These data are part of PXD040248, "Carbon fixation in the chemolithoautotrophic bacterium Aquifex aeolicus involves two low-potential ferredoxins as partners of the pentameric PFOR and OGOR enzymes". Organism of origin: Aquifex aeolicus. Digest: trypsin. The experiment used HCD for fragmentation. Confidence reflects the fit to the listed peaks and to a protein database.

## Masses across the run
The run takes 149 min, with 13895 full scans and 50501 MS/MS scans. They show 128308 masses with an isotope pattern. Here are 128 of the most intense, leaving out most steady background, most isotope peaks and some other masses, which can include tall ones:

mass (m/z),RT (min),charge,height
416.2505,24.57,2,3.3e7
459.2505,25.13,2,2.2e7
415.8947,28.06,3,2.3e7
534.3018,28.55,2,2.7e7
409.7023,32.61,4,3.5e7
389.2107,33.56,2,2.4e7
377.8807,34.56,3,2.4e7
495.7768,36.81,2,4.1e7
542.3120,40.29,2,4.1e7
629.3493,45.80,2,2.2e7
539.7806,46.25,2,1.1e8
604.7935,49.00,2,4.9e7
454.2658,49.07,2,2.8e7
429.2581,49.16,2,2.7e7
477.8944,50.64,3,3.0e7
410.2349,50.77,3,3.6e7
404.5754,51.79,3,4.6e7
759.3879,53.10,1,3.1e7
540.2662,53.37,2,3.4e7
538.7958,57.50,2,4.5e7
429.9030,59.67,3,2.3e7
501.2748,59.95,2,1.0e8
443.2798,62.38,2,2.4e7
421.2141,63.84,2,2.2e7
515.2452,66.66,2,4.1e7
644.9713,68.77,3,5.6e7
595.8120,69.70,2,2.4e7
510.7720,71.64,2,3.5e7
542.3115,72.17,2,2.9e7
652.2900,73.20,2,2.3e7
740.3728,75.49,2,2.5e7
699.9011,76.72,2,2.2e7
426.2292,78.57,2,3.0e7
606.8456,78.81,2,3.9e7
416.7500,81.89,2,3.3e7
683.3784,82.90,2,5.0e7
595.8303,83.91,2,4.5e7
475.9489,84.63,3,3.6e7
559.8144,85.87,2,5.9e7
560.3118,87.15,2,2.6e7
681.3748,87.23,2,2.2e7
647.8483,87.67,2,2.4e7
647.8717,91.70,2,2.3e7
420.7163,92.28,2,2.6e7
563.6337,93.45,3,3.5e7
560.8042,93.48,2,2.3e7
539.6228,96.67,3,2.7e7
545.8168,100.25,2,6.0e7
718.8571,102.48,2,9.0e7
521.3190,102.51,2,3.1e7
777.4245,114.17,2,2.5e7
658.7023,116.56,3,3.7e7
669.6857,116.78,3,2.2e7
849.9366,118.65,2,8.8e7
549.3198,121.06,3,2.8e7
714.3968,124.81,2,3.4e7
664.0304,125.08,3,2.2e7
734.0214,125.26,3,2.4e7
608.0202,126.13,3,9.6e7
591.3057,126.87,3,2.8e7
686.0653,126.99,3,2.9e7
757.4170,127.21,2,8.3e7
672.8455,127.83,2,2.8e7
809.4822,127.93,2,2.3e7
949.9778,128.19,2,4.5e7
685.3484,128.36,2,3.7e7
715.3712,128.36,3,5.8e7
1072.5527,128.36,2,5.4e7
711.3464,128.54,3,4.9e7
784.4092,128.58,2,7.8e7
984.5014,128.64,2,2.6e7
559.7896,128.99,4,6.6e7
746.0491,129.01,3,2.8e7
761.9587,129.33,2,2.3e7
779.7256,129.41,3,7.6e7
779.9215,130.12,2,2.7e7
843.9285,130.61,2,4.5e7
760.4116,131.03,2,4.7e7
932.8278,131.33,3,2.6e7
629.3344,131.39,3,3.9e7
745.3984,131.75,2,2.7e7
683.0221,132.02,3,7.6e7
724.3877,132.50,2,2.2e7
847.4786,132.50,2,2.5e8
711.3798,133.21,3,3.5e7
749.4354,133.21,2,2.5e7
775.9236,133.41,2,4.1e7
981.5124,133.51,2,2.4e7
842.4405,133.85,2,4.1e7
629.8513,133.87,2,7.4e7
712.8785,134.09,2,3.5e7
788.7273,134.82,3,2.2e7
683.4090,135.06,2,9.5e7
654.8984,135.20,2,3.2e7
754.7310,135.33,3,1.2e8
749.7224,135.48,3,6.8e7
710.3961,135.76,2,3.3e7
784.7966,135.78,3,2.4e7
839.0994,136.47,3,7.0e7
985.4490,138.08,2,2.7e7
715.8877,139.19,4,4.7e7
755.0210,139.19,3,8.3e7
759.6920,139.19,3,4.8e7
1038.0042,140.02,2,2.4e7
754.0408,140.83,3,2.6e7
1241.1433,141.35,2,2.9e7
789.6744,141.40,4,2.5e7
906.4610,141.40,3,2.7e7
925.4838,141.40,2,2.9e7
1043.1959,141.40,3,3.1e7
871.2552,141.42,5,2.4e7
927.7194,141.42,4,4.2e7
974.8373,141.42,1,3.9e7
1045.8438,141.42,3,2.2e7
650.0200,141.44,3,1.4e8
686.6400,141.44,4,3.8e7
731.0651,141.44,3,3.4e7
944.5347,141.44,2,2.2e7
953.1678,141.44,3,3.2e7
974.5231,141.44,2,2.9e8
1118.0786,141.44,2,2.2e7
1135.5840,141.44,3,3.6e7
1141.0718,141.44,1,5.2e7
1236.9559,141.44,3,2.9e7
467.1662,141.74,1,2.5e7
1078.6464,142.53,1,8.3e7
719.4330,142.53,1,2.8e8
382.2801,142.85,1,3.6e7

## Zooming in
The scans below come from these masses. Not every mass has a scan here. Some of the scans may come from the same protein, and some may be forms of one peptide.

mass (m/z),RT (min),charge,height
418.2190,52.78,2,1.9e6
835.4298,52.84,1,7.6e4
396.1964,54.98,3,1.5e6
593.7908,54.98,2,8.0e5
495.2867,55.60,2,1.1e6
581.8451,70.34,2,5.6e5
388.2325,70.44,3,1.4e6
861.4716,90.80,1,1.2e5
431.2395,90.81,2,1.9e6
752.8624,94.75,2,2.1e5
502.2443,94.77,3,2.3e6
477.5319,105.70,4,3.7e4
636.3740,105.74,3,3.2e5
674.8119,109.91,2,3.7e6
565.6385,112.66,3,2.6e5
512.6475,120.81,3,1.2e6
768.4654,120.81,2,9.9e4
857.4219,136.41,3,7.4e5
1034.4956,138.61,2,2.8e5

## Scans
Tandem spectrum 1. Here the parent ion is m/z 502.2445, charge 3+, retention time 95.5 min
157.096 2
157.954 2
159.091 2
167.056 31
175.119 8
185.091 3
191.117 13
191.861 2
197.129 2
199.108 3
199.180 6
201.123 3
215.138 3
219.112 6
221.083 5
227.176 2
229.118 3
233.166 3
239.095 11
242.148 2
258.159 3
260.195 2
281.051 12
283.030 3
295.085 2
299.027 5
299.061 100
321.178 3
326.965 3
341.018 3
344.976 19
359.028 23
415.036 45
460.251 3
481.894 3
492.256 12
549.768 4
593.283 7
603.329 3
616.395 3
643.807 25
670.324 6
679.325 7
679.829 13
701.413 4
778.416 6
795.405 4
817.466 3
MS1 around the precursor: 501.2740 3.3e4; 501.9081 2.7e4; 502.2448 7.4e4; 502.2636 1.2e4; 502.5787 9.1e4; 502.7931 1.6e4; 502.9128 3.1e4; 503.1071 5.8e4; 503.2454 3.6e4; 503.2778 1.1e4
ID: FATSDLNDFYRR
Confidence: secure, 99%
From: DNA-directed RNA polymerase subunit beta' (rpoC, O67763)
Assigned peaks: 175.119 (y1); 191.117 (a2); 219.112 (b2); 321.178 (y4++); 492.256 (y7++); 549.768 (y8++); 593.283 (y9++); 643.807 (y10++); 670.324 (y11-H2O++); 679.325 (y11++)

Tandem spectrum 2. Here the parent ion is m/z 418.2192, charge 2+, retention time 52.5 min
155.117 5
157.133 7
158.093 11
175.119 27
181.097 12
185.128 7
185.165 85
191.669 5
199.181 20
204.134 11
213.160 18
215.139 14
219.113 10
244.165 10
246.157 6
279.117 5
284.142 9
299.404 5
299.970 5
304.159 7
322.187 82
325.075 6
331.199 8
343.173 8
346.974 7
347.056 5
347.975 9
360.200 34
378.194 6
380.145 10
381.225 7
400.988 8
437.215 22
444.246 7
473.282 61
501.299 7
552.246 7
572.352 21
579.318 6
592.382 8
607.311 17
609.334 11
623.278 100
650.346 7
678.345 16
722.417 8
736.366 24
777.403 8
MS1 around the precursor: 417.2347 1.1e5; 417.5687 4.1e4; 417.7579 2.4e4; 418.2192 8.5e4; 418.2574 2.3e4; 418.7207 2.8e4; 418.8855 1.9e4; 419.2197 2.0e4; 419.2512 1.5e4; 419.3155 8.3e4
ID: VIADDFR
Confidence: secure, 99%
From: DNA-directed RNA polymerase subunit beta' (rpoC, O67763)
Assigned peaks: 157.133 (internal IA-CO); 158.093 (y1-NH3); 175.119 (y1); 185.128 (internal IA); 185.165 (a2); 213.160 (b2); 322.187 (y2); 437.215 (y3); 552.246 (y4); 623.278 (y5); 736.366 (y6)

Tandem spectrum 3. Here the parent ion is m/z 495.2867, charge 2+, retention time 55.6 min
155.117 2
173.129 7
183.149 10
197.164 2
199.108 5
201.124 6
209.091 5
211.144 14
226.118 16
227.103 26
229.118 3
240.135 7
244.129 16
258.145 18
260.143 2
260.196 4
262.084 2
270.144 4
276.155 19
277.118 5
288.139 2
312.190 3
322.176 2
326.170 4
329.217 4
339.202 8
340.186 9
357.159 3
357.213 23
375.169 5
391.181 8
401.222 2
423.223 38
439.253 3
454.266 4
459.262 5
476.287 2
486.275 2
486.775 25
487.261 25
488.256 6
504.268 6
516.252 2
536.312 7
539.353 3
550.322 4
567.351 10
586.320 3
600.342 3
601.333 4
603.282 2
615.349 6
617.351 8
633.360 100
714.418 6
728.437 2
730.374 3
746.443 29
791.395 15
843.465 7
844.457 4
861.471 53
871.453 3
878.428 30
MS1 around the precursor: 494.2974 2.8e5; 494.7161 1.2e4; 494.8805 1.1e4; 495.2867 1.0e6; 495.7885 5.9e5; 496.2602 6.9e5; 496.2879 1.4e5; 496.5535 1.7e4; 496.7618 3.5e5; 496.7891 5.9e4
ID: KDIPIFEK
Confidence: secure, 99%
From: DNA-directed RNA polymerase subunit beta' (rpoC, O67763)
Assigned peaks: 183.149 (internal IP-CO); 201.124 (internal DI-CO); 211.144 (internal IP); 226.118 (b2-H2O); 227.103 (b2-NH3); 229.118 (internal DI); 244.129 (b2); 258.145 (y2-H2O); 260.143 (y4-NH3++); 276.155 (y2); 277.118 (internal FE); 326.170 (internal DIP); 329.217 (a3); 339.202 (b3-H2O); 340.186 (b3-NH3); 357.213 (b3); 423.223 (y3); 439.253 (internal DIPI); 454.266 (b4); 486.775 (prec-NH3++); 536.312 (y4); 539.353 (a5); 550.322 (b5-NH3); 567.351 (b5); 615.349 (y5-H2O); 633.360 (y5); 714.418 (b6); 728.437 (y6-H2O); 746.443 (y6); 843.465 (b7); 861.471 (y7)

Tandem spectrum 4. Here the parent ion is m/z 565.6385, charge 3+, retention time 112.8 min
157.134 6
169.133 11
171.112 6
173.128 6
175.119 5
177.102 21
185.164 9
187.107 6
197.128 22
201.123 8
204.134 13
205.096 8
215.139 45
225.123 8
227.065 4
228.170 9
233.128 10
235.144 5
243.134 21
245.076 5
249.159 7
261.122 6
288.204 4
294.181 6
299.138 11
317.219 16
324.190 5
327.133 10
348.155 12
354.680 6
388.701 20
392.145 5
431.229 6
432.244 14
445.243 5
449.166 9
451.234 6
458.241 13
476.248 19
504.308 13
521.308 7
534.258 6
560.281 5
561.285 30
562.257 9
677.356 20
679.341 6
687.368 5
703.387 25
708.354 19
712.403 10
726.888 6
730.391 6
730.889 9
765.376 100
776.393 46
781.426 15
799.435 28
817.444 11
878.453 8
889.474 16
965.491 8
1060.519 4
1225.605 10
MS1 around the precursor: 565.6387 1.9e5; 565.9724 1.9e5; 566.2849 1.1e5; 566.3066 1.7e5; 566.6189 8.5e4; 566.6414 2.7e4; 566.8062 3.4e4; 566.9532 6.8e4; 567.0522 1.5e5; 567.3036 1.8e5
ID: EIVKPYSIGFEDLGK
Confidence: uncertain, 50%
Not ruled out: ELVKPYSLGFEDLGK (uncertain, 50%)
From: DNA-directed RNA polymerase subunit beta' (rpoC, O67763)
Assigned peaks for the first candidate: 171.112 (internal IG); 173.128 (internal SI-CO); 177.102 (internal GF-CO); 187.107 (y2-NH3); 201.123 (internal SI); 204.134 (y2); 205.096 (internal GF); 215.139 (a2); 225.123 (b2-H2O); 227.065 (internal ED-H2O); 228.170 (internal VK); 233.128 (internal PY-CO); 243.134 (b2); 245.076 (internal ED); 261.122 (internal PY); 317.219 (y3); 324.190 (b3-H2O); 348.155 (internal PYS); 354.680 (y6++); 392.145 (internal FED); 432.244 (y4); 449.166 (internal GFED); 476.248 (internal KPYS); 561.285 (y5); 677.356 (y12++); 708.354 (y6); 712.403 (b6-H2O); 726.888 (y13++); 765.376 (y7); 799.435 (b7-H2O); 817.444 (b7); 878.453 (y8); 965.491 (y9); 1225.605 (y11)

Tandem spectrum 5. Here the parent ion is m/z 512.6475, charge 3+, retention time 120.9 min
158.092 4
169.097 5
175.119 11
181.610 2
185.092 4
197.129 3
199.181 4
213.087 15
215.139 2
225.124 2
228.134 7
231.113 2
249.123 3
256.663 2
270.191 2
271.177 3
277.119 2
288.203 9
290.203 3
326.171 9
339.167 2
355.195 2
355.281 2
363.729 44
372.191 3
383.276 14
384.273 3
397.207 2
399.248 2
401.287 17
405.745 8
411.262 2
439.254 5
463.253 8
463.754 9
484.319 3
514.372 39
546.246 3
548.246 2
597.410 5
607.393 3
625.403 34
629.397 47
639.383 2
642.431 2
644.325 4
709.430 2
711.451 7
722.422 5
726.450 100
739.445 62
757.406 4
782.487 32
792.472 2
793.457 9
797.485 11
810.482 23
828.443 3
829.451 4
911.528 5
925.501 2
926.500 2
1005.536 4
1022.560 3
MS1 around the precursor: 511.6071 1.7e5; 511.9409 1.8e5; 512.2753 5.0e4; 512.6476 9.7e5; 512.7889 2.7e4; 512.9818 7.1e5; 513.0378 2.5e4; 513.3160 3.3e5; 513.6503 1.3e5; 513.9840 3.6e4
ID: RLIELNAPDIIIR
Confidence: secure, 99%
From: DNA-directed RNA polymerase subunit beta' (rpoC, O67763)
Assigned peaks: 158.092 (y1-NH3); 169.097 (internal AP); 175.119 (y1); 185.092 (internal PD-CO); 213.087 (internal PD); 228.134 (internal LN); 256.663 (b4++); 270.191 (b2); 271.177 (y2-NH3); 288.203 (y2); 326.171 (internal PDI); 355.281 (a3); 363.729 (y6++); 383.276 (b3); 397.207 (internal APDI); 399.248 (y7++); 401.287 (y3); 405.745 (b7++); 439.254 (internal PDII); 514.372 (y4); 597.410 (a5); 607.393 (b5-H2O); 625.403 (b5); 629.397 (y5); 709.430 (y6-NH3); 711.451 (a6); 722.422 (b6-NH3); 726.450 (y6); 739.445 (b6); 782.487 (a7); 792.472 (b7-H2O); 793.457 (b7-NH3); 797.485 (y7); 810.482 (b7); 911.528 (y8); 1005.536 (b9-NH3); 1022.560 (b9)

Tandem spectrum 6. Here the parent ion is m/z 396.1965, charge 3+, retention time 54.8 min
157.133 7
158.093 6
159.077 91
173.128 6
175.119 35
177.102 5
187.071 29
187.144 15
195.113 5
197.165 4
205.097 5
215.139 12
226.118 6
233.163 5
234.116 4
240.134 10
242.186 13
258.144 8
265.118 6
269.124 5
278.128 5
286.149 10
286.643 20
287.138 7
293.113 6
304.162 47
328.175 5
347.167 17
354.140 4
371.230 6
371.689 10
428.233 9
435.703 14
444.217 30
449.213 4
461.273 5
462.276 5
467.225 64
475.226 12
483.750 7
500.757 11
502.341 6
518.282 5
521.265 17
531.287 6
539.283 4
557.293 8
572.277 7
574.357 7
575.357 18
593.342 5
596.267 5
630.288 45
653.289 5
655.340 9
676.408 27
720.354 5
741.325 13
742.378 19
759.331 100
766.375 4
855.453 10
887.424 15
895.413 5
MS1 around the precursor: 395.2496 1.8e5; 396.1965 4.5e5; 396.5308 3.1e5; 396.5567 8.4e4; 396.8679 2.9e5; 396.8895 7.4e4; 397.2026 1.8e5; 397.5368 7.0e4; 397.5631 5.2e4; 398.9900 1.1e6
ID: DALKEYYER
Confidence: secure, 99%
From: DNA-directed RNA polymerase subunit beta' (rpoC, O67763)
Assigned peaks: 158.093 (y1-NH3); 159.077 (a2); 175.119 (y1); 187.071 (b2); 234.116 (y3++); 240.134 (internal KE-H2O); 258.144 (internal KE); 265.118 (internal EY-CO); 286.149 (y2-H2O); 287.138 (y2-NH3); 293.113 (internal EY); 304.162 (y2); 371.230 (internal LKE); 435.703 (y6-NH3++); 444.217 (y6++); 449.213 (y3-H2O); 467.225 (y3); 500.757 (y7++); 539.283 (b5-H2O); 557.293 (b5); 630.288 (y4); 720.354 (b6); 741.325 (y5-H2O); 759.331 (y5); 887.424 (y6)
Likely co-fragmented peptide: KLIFNPQGDR (3+, m/z 396.56): 242.186 (b2); 347.167 (y3); 475.226 (y4); 502.341 (b4); 572.277 (y5)

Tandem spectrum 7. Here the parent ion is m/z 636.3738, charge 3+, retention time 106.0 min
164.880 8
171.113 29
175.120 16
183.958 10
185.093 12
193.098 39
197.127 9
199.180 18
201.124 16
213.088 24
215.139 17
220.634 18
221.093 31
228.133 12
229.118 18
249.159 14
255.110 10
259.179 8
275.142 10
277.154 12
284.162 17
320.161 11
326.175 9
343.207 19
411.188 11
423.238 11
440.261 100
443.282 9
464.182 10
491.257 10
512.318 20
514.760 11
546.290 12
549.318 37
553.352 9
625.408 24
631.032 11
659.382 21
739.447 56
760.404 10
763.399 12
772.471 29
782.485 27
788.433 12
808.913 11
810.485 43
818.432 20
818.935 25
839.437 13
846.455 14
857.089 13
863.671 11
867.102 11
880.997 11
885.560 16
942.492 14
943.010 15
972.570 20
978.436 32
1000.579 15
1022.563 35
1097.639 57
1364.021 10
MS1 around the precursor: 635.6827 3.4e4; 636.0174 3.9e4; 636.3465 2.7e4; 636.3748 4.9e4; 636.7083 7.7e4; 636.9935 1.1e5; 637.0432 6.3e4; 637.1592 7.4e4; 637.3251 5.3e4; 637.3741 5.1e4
Compared with scan 5, the neutral mass is about 371.18 Da heavier. Recurring here: scan 5's b5, b6, b7 and b9. Shifted by that mass: scan 5's y1 to 546.290 (y4 here), y2 to 659.382 (y5 here), y3 to 772.471 (y6 here), y4 to 885.560 (y7 here), y5 to 1000.579 (y8 here).
ID: RLIELNAPDIIIRNEK
Confidence: secure, 99%
From: DNA-directed RNA polymerase subunit beta' (rpoC, O67763)
Assigned peaks: 443.282 (y7++); 512.318 (b4); 546.290 (y4); 549.318 (y9++); 625.408 (b5); 659.382 (y5); 739.447 (b6); 772.471 (y6); 782.485 (a7); 810.485 (b7); 880.997 (b15++); 885.560 (y7); 1000.579 (y8); 1022.563 (b9); 1097.639 (y9)

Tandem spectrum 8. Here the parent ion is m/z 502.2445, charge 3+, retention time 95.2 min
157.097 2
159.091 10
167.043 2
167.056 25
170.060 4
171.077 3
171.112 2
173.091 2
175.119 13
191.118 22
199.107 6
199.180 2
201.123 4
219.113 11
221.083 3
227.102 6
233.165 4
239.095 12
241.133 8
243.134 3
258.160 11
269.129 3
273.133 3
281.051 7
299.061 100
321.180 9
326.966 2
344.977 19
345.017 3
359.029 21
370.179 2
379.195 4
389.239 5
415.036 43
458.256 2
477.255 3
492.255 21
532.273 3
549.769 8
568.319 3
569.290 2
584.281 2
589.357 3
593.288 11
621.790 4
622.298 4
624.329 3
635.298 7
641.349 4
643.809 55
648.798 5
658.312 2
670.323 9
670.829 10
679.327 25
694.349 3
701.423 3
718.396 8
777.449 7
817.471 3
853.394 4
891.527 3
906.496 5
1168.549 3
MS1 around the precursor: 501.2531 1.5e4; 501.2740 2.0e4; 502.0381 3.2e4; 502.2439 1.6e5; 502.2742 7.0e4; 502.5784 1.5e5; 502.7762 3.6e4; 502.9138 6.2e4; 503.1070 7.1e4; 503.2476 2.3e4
Same precursor as scan 1 and at about the same time. Shared peaks include that scan's b2, y1, y4++, y7++, y8++, y9++, y10++ and y11++.
ID: FATSDLNDFYRR
Confidence: secure, 99%
From: DNA-directed RNA polymerase subunit beta' (rpoC, O67763)
Assigned peaks: 175.119 (y1); 191.118 (a2); 219.113 (b2); 321.180 (y4++); 370.179 (y5-NH3++); 477.255 (y3-NH3); 492.255 (y7++); 549.769 (y8++); 584.281 (y9-H2O++); 593.288 (y9++); 624.329 (y4-NH3); 635.298 (b6); 641.349 (y4); 643.809 (y10++); 670.323 (y11-H2O++); 670.829 (y11-H2O++ isotope); 679.327 (y11++); 853.394 (y6-NH3); 1168.549 (y9-NH3)

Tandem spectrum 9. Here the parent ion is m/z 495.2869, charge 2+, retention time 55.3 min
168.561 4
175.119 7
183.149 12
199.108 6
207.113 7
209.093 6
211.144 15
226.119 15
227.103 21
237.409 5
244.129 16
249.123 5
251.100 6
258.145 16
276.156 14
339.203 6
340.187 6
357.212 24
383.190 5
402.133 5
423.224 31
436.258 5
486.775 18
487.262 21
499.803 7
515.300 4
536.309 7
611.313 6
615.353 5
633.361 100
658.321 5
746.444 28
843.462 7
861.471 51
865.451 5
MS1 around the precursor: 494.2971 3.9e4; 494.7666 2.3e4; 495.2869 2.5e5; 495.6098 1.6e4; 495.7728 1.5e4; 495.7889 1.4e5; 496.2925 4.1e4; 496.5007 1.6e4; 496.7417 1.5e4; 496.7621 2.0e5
The same precursor as scan 3 and at about the same time. Shared peaks include scan 3's b3, b7, y2, y3, y4, y5, y6 and y7.
ID: KDIPIFEK
Confidence: secure, 99%
From: DNA-directed RNA polymerase subunit beta' (rpoC, O67763)
Assigned peaks: 183.149 (internal IP-CO); 211.144 (internal IP); 226.119 (b2-H2O); 227.103 (b2-NH3); 244.129 (b2); 258.145 (y2-H2O); 276.156 (y2); 339.203 (b3-H2O); 340.187 (b3-NH3); 357.212 (b3); 423.224 (y3); 436.258 (b4-H2O); 486.775 (prec-NH3++); 536.309 (y4); 615.353 (y5-H2O); 633.361 (y5); 746.444 (y6); 843.462 (b7); 861.471 (y7)

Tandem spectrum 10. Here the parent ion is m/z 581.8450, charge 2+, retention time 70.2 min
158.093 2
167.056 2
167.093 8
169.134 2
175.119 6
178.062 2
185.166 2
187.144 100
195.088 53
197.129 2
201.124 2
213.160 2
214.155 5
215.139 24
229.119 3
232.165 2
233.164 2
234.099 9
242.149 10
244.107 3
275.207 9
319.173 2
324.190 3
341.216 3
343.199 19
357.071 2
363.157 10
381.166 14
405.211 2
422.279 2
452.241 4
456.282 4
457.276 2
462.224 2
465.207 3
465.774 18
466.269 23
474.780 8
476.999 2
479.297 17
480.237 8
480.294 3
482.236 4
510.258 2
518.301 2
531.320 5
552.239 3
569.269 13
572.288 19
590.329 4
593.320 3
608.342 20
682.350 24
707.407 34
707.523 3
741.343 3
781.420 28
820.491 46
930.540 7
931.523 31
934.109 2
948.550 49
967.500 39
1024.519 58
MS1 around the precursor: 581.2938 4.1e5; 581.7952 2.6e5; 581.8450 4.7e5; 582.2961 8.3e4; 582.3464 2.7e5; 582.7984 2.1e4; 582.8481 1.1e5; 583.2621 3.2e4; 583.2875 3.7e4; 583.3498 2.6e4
ID: TLQLVEGFKK
Confidence: secure, 99%
From: DNA-directed RNA polymerase subunit beta' (rpoC, O67763)
Assigned peaks: 185.166 (internal LV-CO); 187.144 (a2); 197.129 (b2-H2O); 201.124 (internal VE-CO); 213.160 (internal LV); 214.155 (internal LQ-CO); 215.139 (b2); 229.119 (internal VE); 242.149 (internal LQ); 275.207 (y2); 341.216 (internal QLV); 343.199 (b3); 422.279 (y3); 456.282 (b4); 465.774 (y8-H2O++); 466.269 (y8-NH3++); 474.780 (y8++); 479.297 (y4); 531.320 (y9++); 590.329 (y5-H2O); 608.342 (y5); 707.407 (y6); 820.491 (y7); 930.540 (y8-H2O); 931.523 (y8-NH3); 948.550 (y8)
Likely co-fragmented peptide: HGWVLSYGSR (2+, m/z 581.29): 175.119 (y1); 195.088 (b2); 319.173 (y3); 381.166 (b3); 480.237 (b4); 482.236 (y4); 569.269 (y5); 593.320 (b5); 682.350 (y6); 781.420 (y7); 967.500 (y8); 1024.519 (y9)

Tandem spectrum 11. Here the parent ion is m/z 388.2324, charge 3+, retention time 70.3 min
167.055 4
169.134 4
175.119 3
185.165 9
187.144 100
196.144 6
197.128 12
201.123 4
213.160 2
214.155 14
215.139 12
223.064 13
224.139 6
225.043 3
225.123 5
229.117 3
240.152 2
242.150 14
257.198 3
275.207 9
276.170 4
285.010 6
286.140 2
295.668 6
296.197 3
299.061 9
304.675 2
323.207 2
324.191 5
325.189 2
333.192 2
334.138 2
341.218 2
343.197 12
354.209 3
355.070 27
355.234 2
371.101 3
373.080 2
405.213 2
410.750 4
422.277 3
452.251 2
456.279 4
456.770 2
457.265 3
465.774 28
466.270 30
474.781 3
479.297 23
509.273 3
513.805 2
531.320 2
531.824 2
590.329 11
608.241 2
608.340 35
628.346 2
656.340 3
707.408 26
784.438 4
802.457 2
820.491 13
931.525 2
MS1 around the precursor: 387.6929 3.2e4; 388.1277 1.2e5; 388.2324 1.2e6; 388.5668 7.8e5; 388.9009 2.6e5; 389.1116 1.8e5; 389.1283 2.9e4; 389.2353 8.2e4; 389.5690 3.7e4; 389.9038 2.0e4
The same neutral mass as scan 10, in a different charge state and at about the same time. Shared peaks include that scan's y2, y3, y4, y5, y6, y7, y8++ and y9++.
ID: TLQLVEGFKK
Confidence: secure, 99%
From: DNA-directed RNA polymerase subunit beta' (rpoC, O67763)
Assigned peaks: 185.165 (internal LV-CO); 187.144 (a2); 197.128 (b2-H2O); 201.123 (internal VE-CO); 213.160 (internal LV); 214.155 (internal LQ-CO); 215.139 (b2); 229.117 (internal VE); 240.152 (y4++); 242.150 (internal LQ); 257.198 (y2-H2O); 275.207 (y2); 276.170 (internal FK); 286.140 (internal VEG); 295.668 (y5-H2O++); 304.675 (y5++); 325.189 (b3-H2O); 333.192 (internal GFK); 334.138 (internal EGF); 341.218 (internal QLV); 343.197 (b3); 354.209 (y6++); 355.234 (internal LQL); 410.750 (y7++); 422.277 (y3); 456.279 (b4); 465.774 (y8-H2O++); 466.270 (y8-NH3++); 474.781 (y8++); 479.297 (y4); 531.320 (y9++); 531.824 (y9++ isotope); 590.329 (y5-H2O); 608.340 (y5); 707.408 (y6); 820.491 (y7); 931.525 (y8-NH3)

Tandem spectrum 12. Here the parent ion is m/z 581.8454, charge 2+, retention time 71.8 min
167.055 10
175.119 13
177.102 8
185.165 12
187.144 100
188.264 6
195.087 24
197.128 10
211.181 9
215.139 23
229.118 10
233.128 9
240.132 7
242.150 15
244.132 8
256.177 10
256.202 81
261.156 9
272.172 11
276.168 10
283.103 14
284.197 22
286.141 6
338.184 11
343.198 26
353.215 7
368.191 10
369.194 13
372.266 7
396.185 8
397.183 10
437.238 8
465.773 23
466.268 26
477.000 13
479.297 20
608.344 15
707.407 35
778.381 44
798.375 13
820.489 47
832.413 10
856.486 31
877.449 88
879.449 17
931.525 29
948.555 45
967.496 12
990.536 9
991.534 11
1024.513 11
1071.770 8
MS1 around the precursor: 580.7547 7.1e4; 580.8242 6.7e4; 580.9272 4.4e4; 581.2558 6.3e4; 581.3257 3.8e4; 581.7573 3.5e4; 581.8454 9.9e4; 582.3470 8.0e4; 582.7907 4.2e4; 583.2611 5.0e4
Same precursor as scan 10, but 2 min later. Recurring here: that scan's b2, b3, y4, y5, y6, y7 and y8.
ID: TLQLVEGFKK
Confidence: secure, 99%
From: DNA-directed RNA polymerase subunit beta' (rpoC, O67763)
Assigned peaks: 187.144 (a2); 197.128 (b2-H2O); 215.139 (b2); 286.141 (internal VEG); 343.198 (b3); 465.773 (y8-H2O++); 466.268 (y8-NH3++); 479.297 (y4); 608.344 (y5); 707.407 (y6); 820.489 (y7); 931.525 (y8-NH3); 948.555 (y8)

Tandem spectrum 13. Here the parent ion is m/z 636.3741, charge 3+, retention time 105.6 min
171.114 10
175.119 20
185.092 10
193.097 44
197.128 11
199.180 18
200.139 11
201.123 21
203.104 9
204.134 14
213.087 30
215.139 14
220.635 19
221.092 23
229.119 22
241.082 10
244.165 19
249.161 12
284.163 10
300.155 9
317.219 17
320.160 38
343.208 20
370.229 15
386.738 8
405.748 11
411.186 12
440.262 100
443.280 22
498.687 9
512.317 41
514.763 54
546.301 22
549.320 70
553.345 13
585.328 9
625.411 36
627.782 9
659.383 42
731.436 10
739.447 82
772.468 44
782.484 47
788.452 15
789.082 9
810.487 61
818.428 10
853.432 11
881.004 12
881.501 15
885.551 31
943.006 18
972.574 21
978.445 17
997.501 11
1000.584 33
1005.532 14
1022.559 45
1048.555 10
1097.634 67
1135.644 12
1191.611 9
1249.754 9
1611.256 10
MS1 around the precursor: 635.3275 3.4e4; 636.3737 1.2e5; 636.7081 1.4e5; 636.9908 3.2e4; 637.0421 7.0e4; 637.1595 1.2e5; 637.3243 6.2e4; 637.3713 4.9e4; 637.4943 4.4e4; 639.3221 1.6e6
The same precursor as scan 7 and at about the same time. The peaks in common include scan 7's y4, y5, y6, y7, y7++, y8, y9 and y9++.
ID: RLIELNAPDIIIRNEK
Confidence: secure, 99%
From: DNA-directed RNA polymerase subunit beta' (rpoC, O67763)
Assigned peaks: 185.092 (internal PD-CO); 201.123 (internal DI-CO); 213.087 (internal PD); 229.119 (internal DI); 370.229 (b6++); 386.738 (y6++); 405.748 (b7++); 443.280 (y7++); 512.317 (b4); 546.301 (y4); 549.320 (y9++); 625.411 (b5); 659.383 (y5); 739.447 (b6); 772.468 (y6); 782.484 (a7); 810.487 (b7); 881.004 (b15++); 881.501 (b15++ isotope); 885.551 (y7); 1000.584 (y8); 1005.532 (b9-NH3); 1022.559 (b9); 1097.634 (y9); 1135.644 (b10)

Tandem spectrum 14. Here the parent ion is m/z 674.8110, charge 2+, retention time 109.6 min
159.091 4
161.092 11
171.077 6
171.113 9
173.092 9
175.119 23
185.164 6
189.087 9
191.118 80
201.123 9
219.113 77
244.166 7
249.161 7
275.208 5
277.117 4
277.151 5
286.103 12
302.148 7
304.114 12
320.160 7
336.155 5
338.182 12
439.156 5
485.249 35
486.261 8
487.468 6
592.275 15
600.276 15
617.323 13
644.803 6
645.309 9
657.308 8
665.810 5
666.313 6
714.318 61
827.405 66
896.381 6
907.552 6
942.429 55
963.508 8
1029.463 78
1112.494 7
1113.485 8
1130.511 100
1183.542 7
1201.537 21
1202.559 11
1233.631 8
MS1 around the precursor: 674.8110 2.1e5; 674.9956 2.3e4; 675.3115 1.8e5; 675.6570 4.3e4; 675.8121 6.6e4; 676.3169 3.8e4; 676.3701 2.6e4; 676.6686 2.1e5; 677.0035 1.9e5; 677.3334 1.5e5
Relative to scan 8, this peptide measures about 156.10 Da lighter. Recurring here: that scan's b2 and y1. Moved by the same mass: that scan's y4 to 485.249 (y3 here).
ID: FATSDLNDFYR
Confidence: secure, 99%
From: DNA-directed RNA polymerase subunit beta' (rpoC, O67763)
Assigned peaks: 161.092 (internal TS-CO); 171.077 (internal TS-H2O); 173.092 (internal AT); 175.119 (y1); 189.087 (internal TS); 191.118 (a2); 219.113 (b2); 286.103 (internal TSD-H2O); 302.148 (b3-H2O); 304.114 (internal TSD); 320.160 (b3); 338.182 (y2); 485.249 (y3); 592.275 (y10-H2O++); 600.276 (y4); 665.810 (prec-H2O++); 666.313 (prec-H2O++ isotope); 714.318 (y5); 827.405 (y6); 942.429 (y7); 1029.463 (y8); 1112.494 (y9-H2O); 1113.485 (y9-NH3); 1130.511 (y9); 1183.542 (y10-H2O); 1201.537 (y10)

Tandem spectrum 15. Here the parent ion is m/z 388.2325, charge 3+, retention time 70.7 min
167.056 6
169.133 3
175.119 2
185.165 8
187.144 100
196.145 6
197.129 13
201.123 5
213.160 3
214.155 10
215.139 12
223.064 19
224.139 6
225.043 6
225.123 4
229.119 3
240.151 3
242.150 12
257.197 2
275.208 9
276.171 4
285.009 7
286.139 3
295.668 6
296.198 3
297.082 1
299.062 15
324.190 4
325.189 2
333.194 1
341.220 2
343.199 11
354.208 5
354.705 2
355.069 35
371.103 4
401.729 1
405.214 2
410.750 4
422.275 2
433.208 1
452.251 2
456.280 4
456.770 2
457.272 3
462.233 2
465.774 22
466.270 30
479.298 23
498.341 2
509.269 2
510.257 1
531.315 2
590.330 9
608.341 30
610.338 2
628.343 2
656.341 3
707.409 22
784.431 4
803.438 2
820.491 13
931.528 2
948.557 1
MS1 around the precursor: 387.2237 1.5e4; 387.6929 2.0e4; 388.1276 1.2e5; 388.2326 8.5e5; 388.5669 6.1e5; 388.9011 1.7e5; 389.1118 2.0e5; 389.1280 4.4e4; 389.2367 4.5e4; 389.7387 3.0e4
Same neutral mass as scan 10, in a different charge state and at about the same time. Recurring here: that scan's b4, y2, y3, y4, y5, y6, y7 and y8.
ID: TLQLVEGFKK
Confidence: secure, 99%
From: DNA-directed RNA polymerase subunit beta' (rpoC, O67763)
Assigned peaks: 185.165 (internal LV-CO); 187.144 (a2); 197.129 (b2-H2O); 201.123 (internal VE-CO); 213.160 (internal LV); 214.155 (internal LQ-CO); 215.139 (b2); 229.119 (internal VE); 240.151 (y4++); 242.150 (internal LQ); 257.197 (y2-H2O); 275.208 (y2); 276.171 (internal FK); 286.139 (internal VEG); 295.668 (y5-H2O++); 325.189 (b3-H2O); 333.194 (internal GFK); 341.220 (internal QLV); 343.199 (b3); 354.208 (y6++); 410.750 (y7++); 422.275 (y3); 433.208 (internal VEGF); 456.280 (b4); 462.233 (internal EGFK); 465.774 (y8-H2O++); 466.270 (y8-NH3++); 479.298 (y4); 590.330 (y5-H2O); 608.341 (y5); 707.409 (y6); 820.491 (y7); 931.528 (y8-NH3); 948.557 (y8)

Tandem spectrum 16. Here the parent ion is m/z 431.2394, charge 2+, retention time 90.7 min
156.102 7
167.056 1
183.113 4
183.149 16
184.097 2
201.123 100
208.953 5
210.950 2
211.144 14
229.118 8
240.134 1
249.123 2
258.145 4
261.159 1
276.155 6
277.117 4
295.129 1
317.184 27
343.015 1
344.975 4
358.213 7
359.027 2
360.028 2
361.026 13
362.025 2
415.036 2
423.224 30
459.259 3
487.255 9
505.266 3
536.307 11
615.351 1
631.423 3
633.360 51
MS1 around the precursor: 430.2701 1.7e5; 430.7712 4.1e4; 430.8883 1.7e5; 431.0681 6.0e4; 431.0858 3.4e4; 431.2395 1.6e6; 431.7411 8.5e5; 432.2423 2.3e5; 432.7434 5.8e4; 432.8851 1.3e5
Compared with scan 3, this peptide measures about 128.09 Da lighter. Shared peaks include that scan's y2, y3, y4 and y5. Moved by the same mass: scan 3's b3 to 229.118 (b2 here).
ID: DIPIFEK
Confidence: probable, 95%
From: DNA-directed RNA polymerase subunit beta' (rpoC, O67763)
Assigned peaks: 183.149 (internal IP-CO); 201.123 (a2); 211.144 (internal IP); 229.118 (b2); 249.123 (internal FE-CO); 258.145 (y2-H2O); 261.159 (internal IF); 276.155 (y2); 277.117 (internal FE); 317.184 (y5++); 358.213 (internal PIF); 423.224 (y3); 487.255 (internal PIFE); 536.307 (y4); 615.351 (y5-H2O); 633.360 (y5)

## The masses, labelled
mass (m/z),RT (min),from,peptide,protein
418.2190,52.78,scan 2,VIADDFR,rpoC
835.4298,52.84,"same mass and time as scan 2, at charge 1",VIADDFR,rpoC
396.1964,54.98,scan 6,DALKEYYER,rpoC
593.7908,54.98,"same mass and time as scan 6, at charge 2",DALKEYYER,rpoC
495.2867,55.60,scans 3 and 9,KDIPIFEK,rpoC
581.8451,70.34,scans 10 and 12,TLQLVEGFKK,rpoC
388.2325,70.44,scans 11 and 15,TLQLVEGFKK,rpoC
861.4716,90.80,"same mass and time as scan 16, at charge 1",DIPIFEK,rpoC
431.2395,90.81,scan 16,DIPIFEK,rpoC
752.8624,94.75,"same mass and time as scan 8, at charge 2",FATSDLNDFYRR,rpoC
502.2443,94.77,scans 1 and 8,FATSDLNDFYRR,rpoC
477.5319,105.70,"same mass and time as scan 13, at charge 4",RLIELNAPDIIIRNEK,rpoC
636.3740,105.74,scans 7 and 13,RLIELNAPDIIIRNEK,rpoC
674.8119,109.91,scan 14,FATSDLNDFYR,rpoC
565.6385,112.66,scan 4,EIVKPYSIGFEDLGK (I or L uncertain),rpoC
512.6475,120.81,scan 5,RLIELNAPDIIIR,rpoC
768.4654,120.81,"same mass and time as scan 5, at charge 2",RLIELNAPDIIIR,rpoC
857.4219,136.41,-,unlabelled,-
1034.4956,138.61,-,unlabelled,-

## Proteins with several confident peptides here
- Scans 1, 2, 3, 4, 5, 6, 7, 8, 9, 10, 11, 12, 13, 14, 15 and 16: 10 peptides of DNA-directed RNA polymerase subunit beta' (rpoC, O67763). These scans cover residues 219-233, 249-255, 306-314, 320-327, 351-360, 391-402 and 412-427 of its 1574 residues.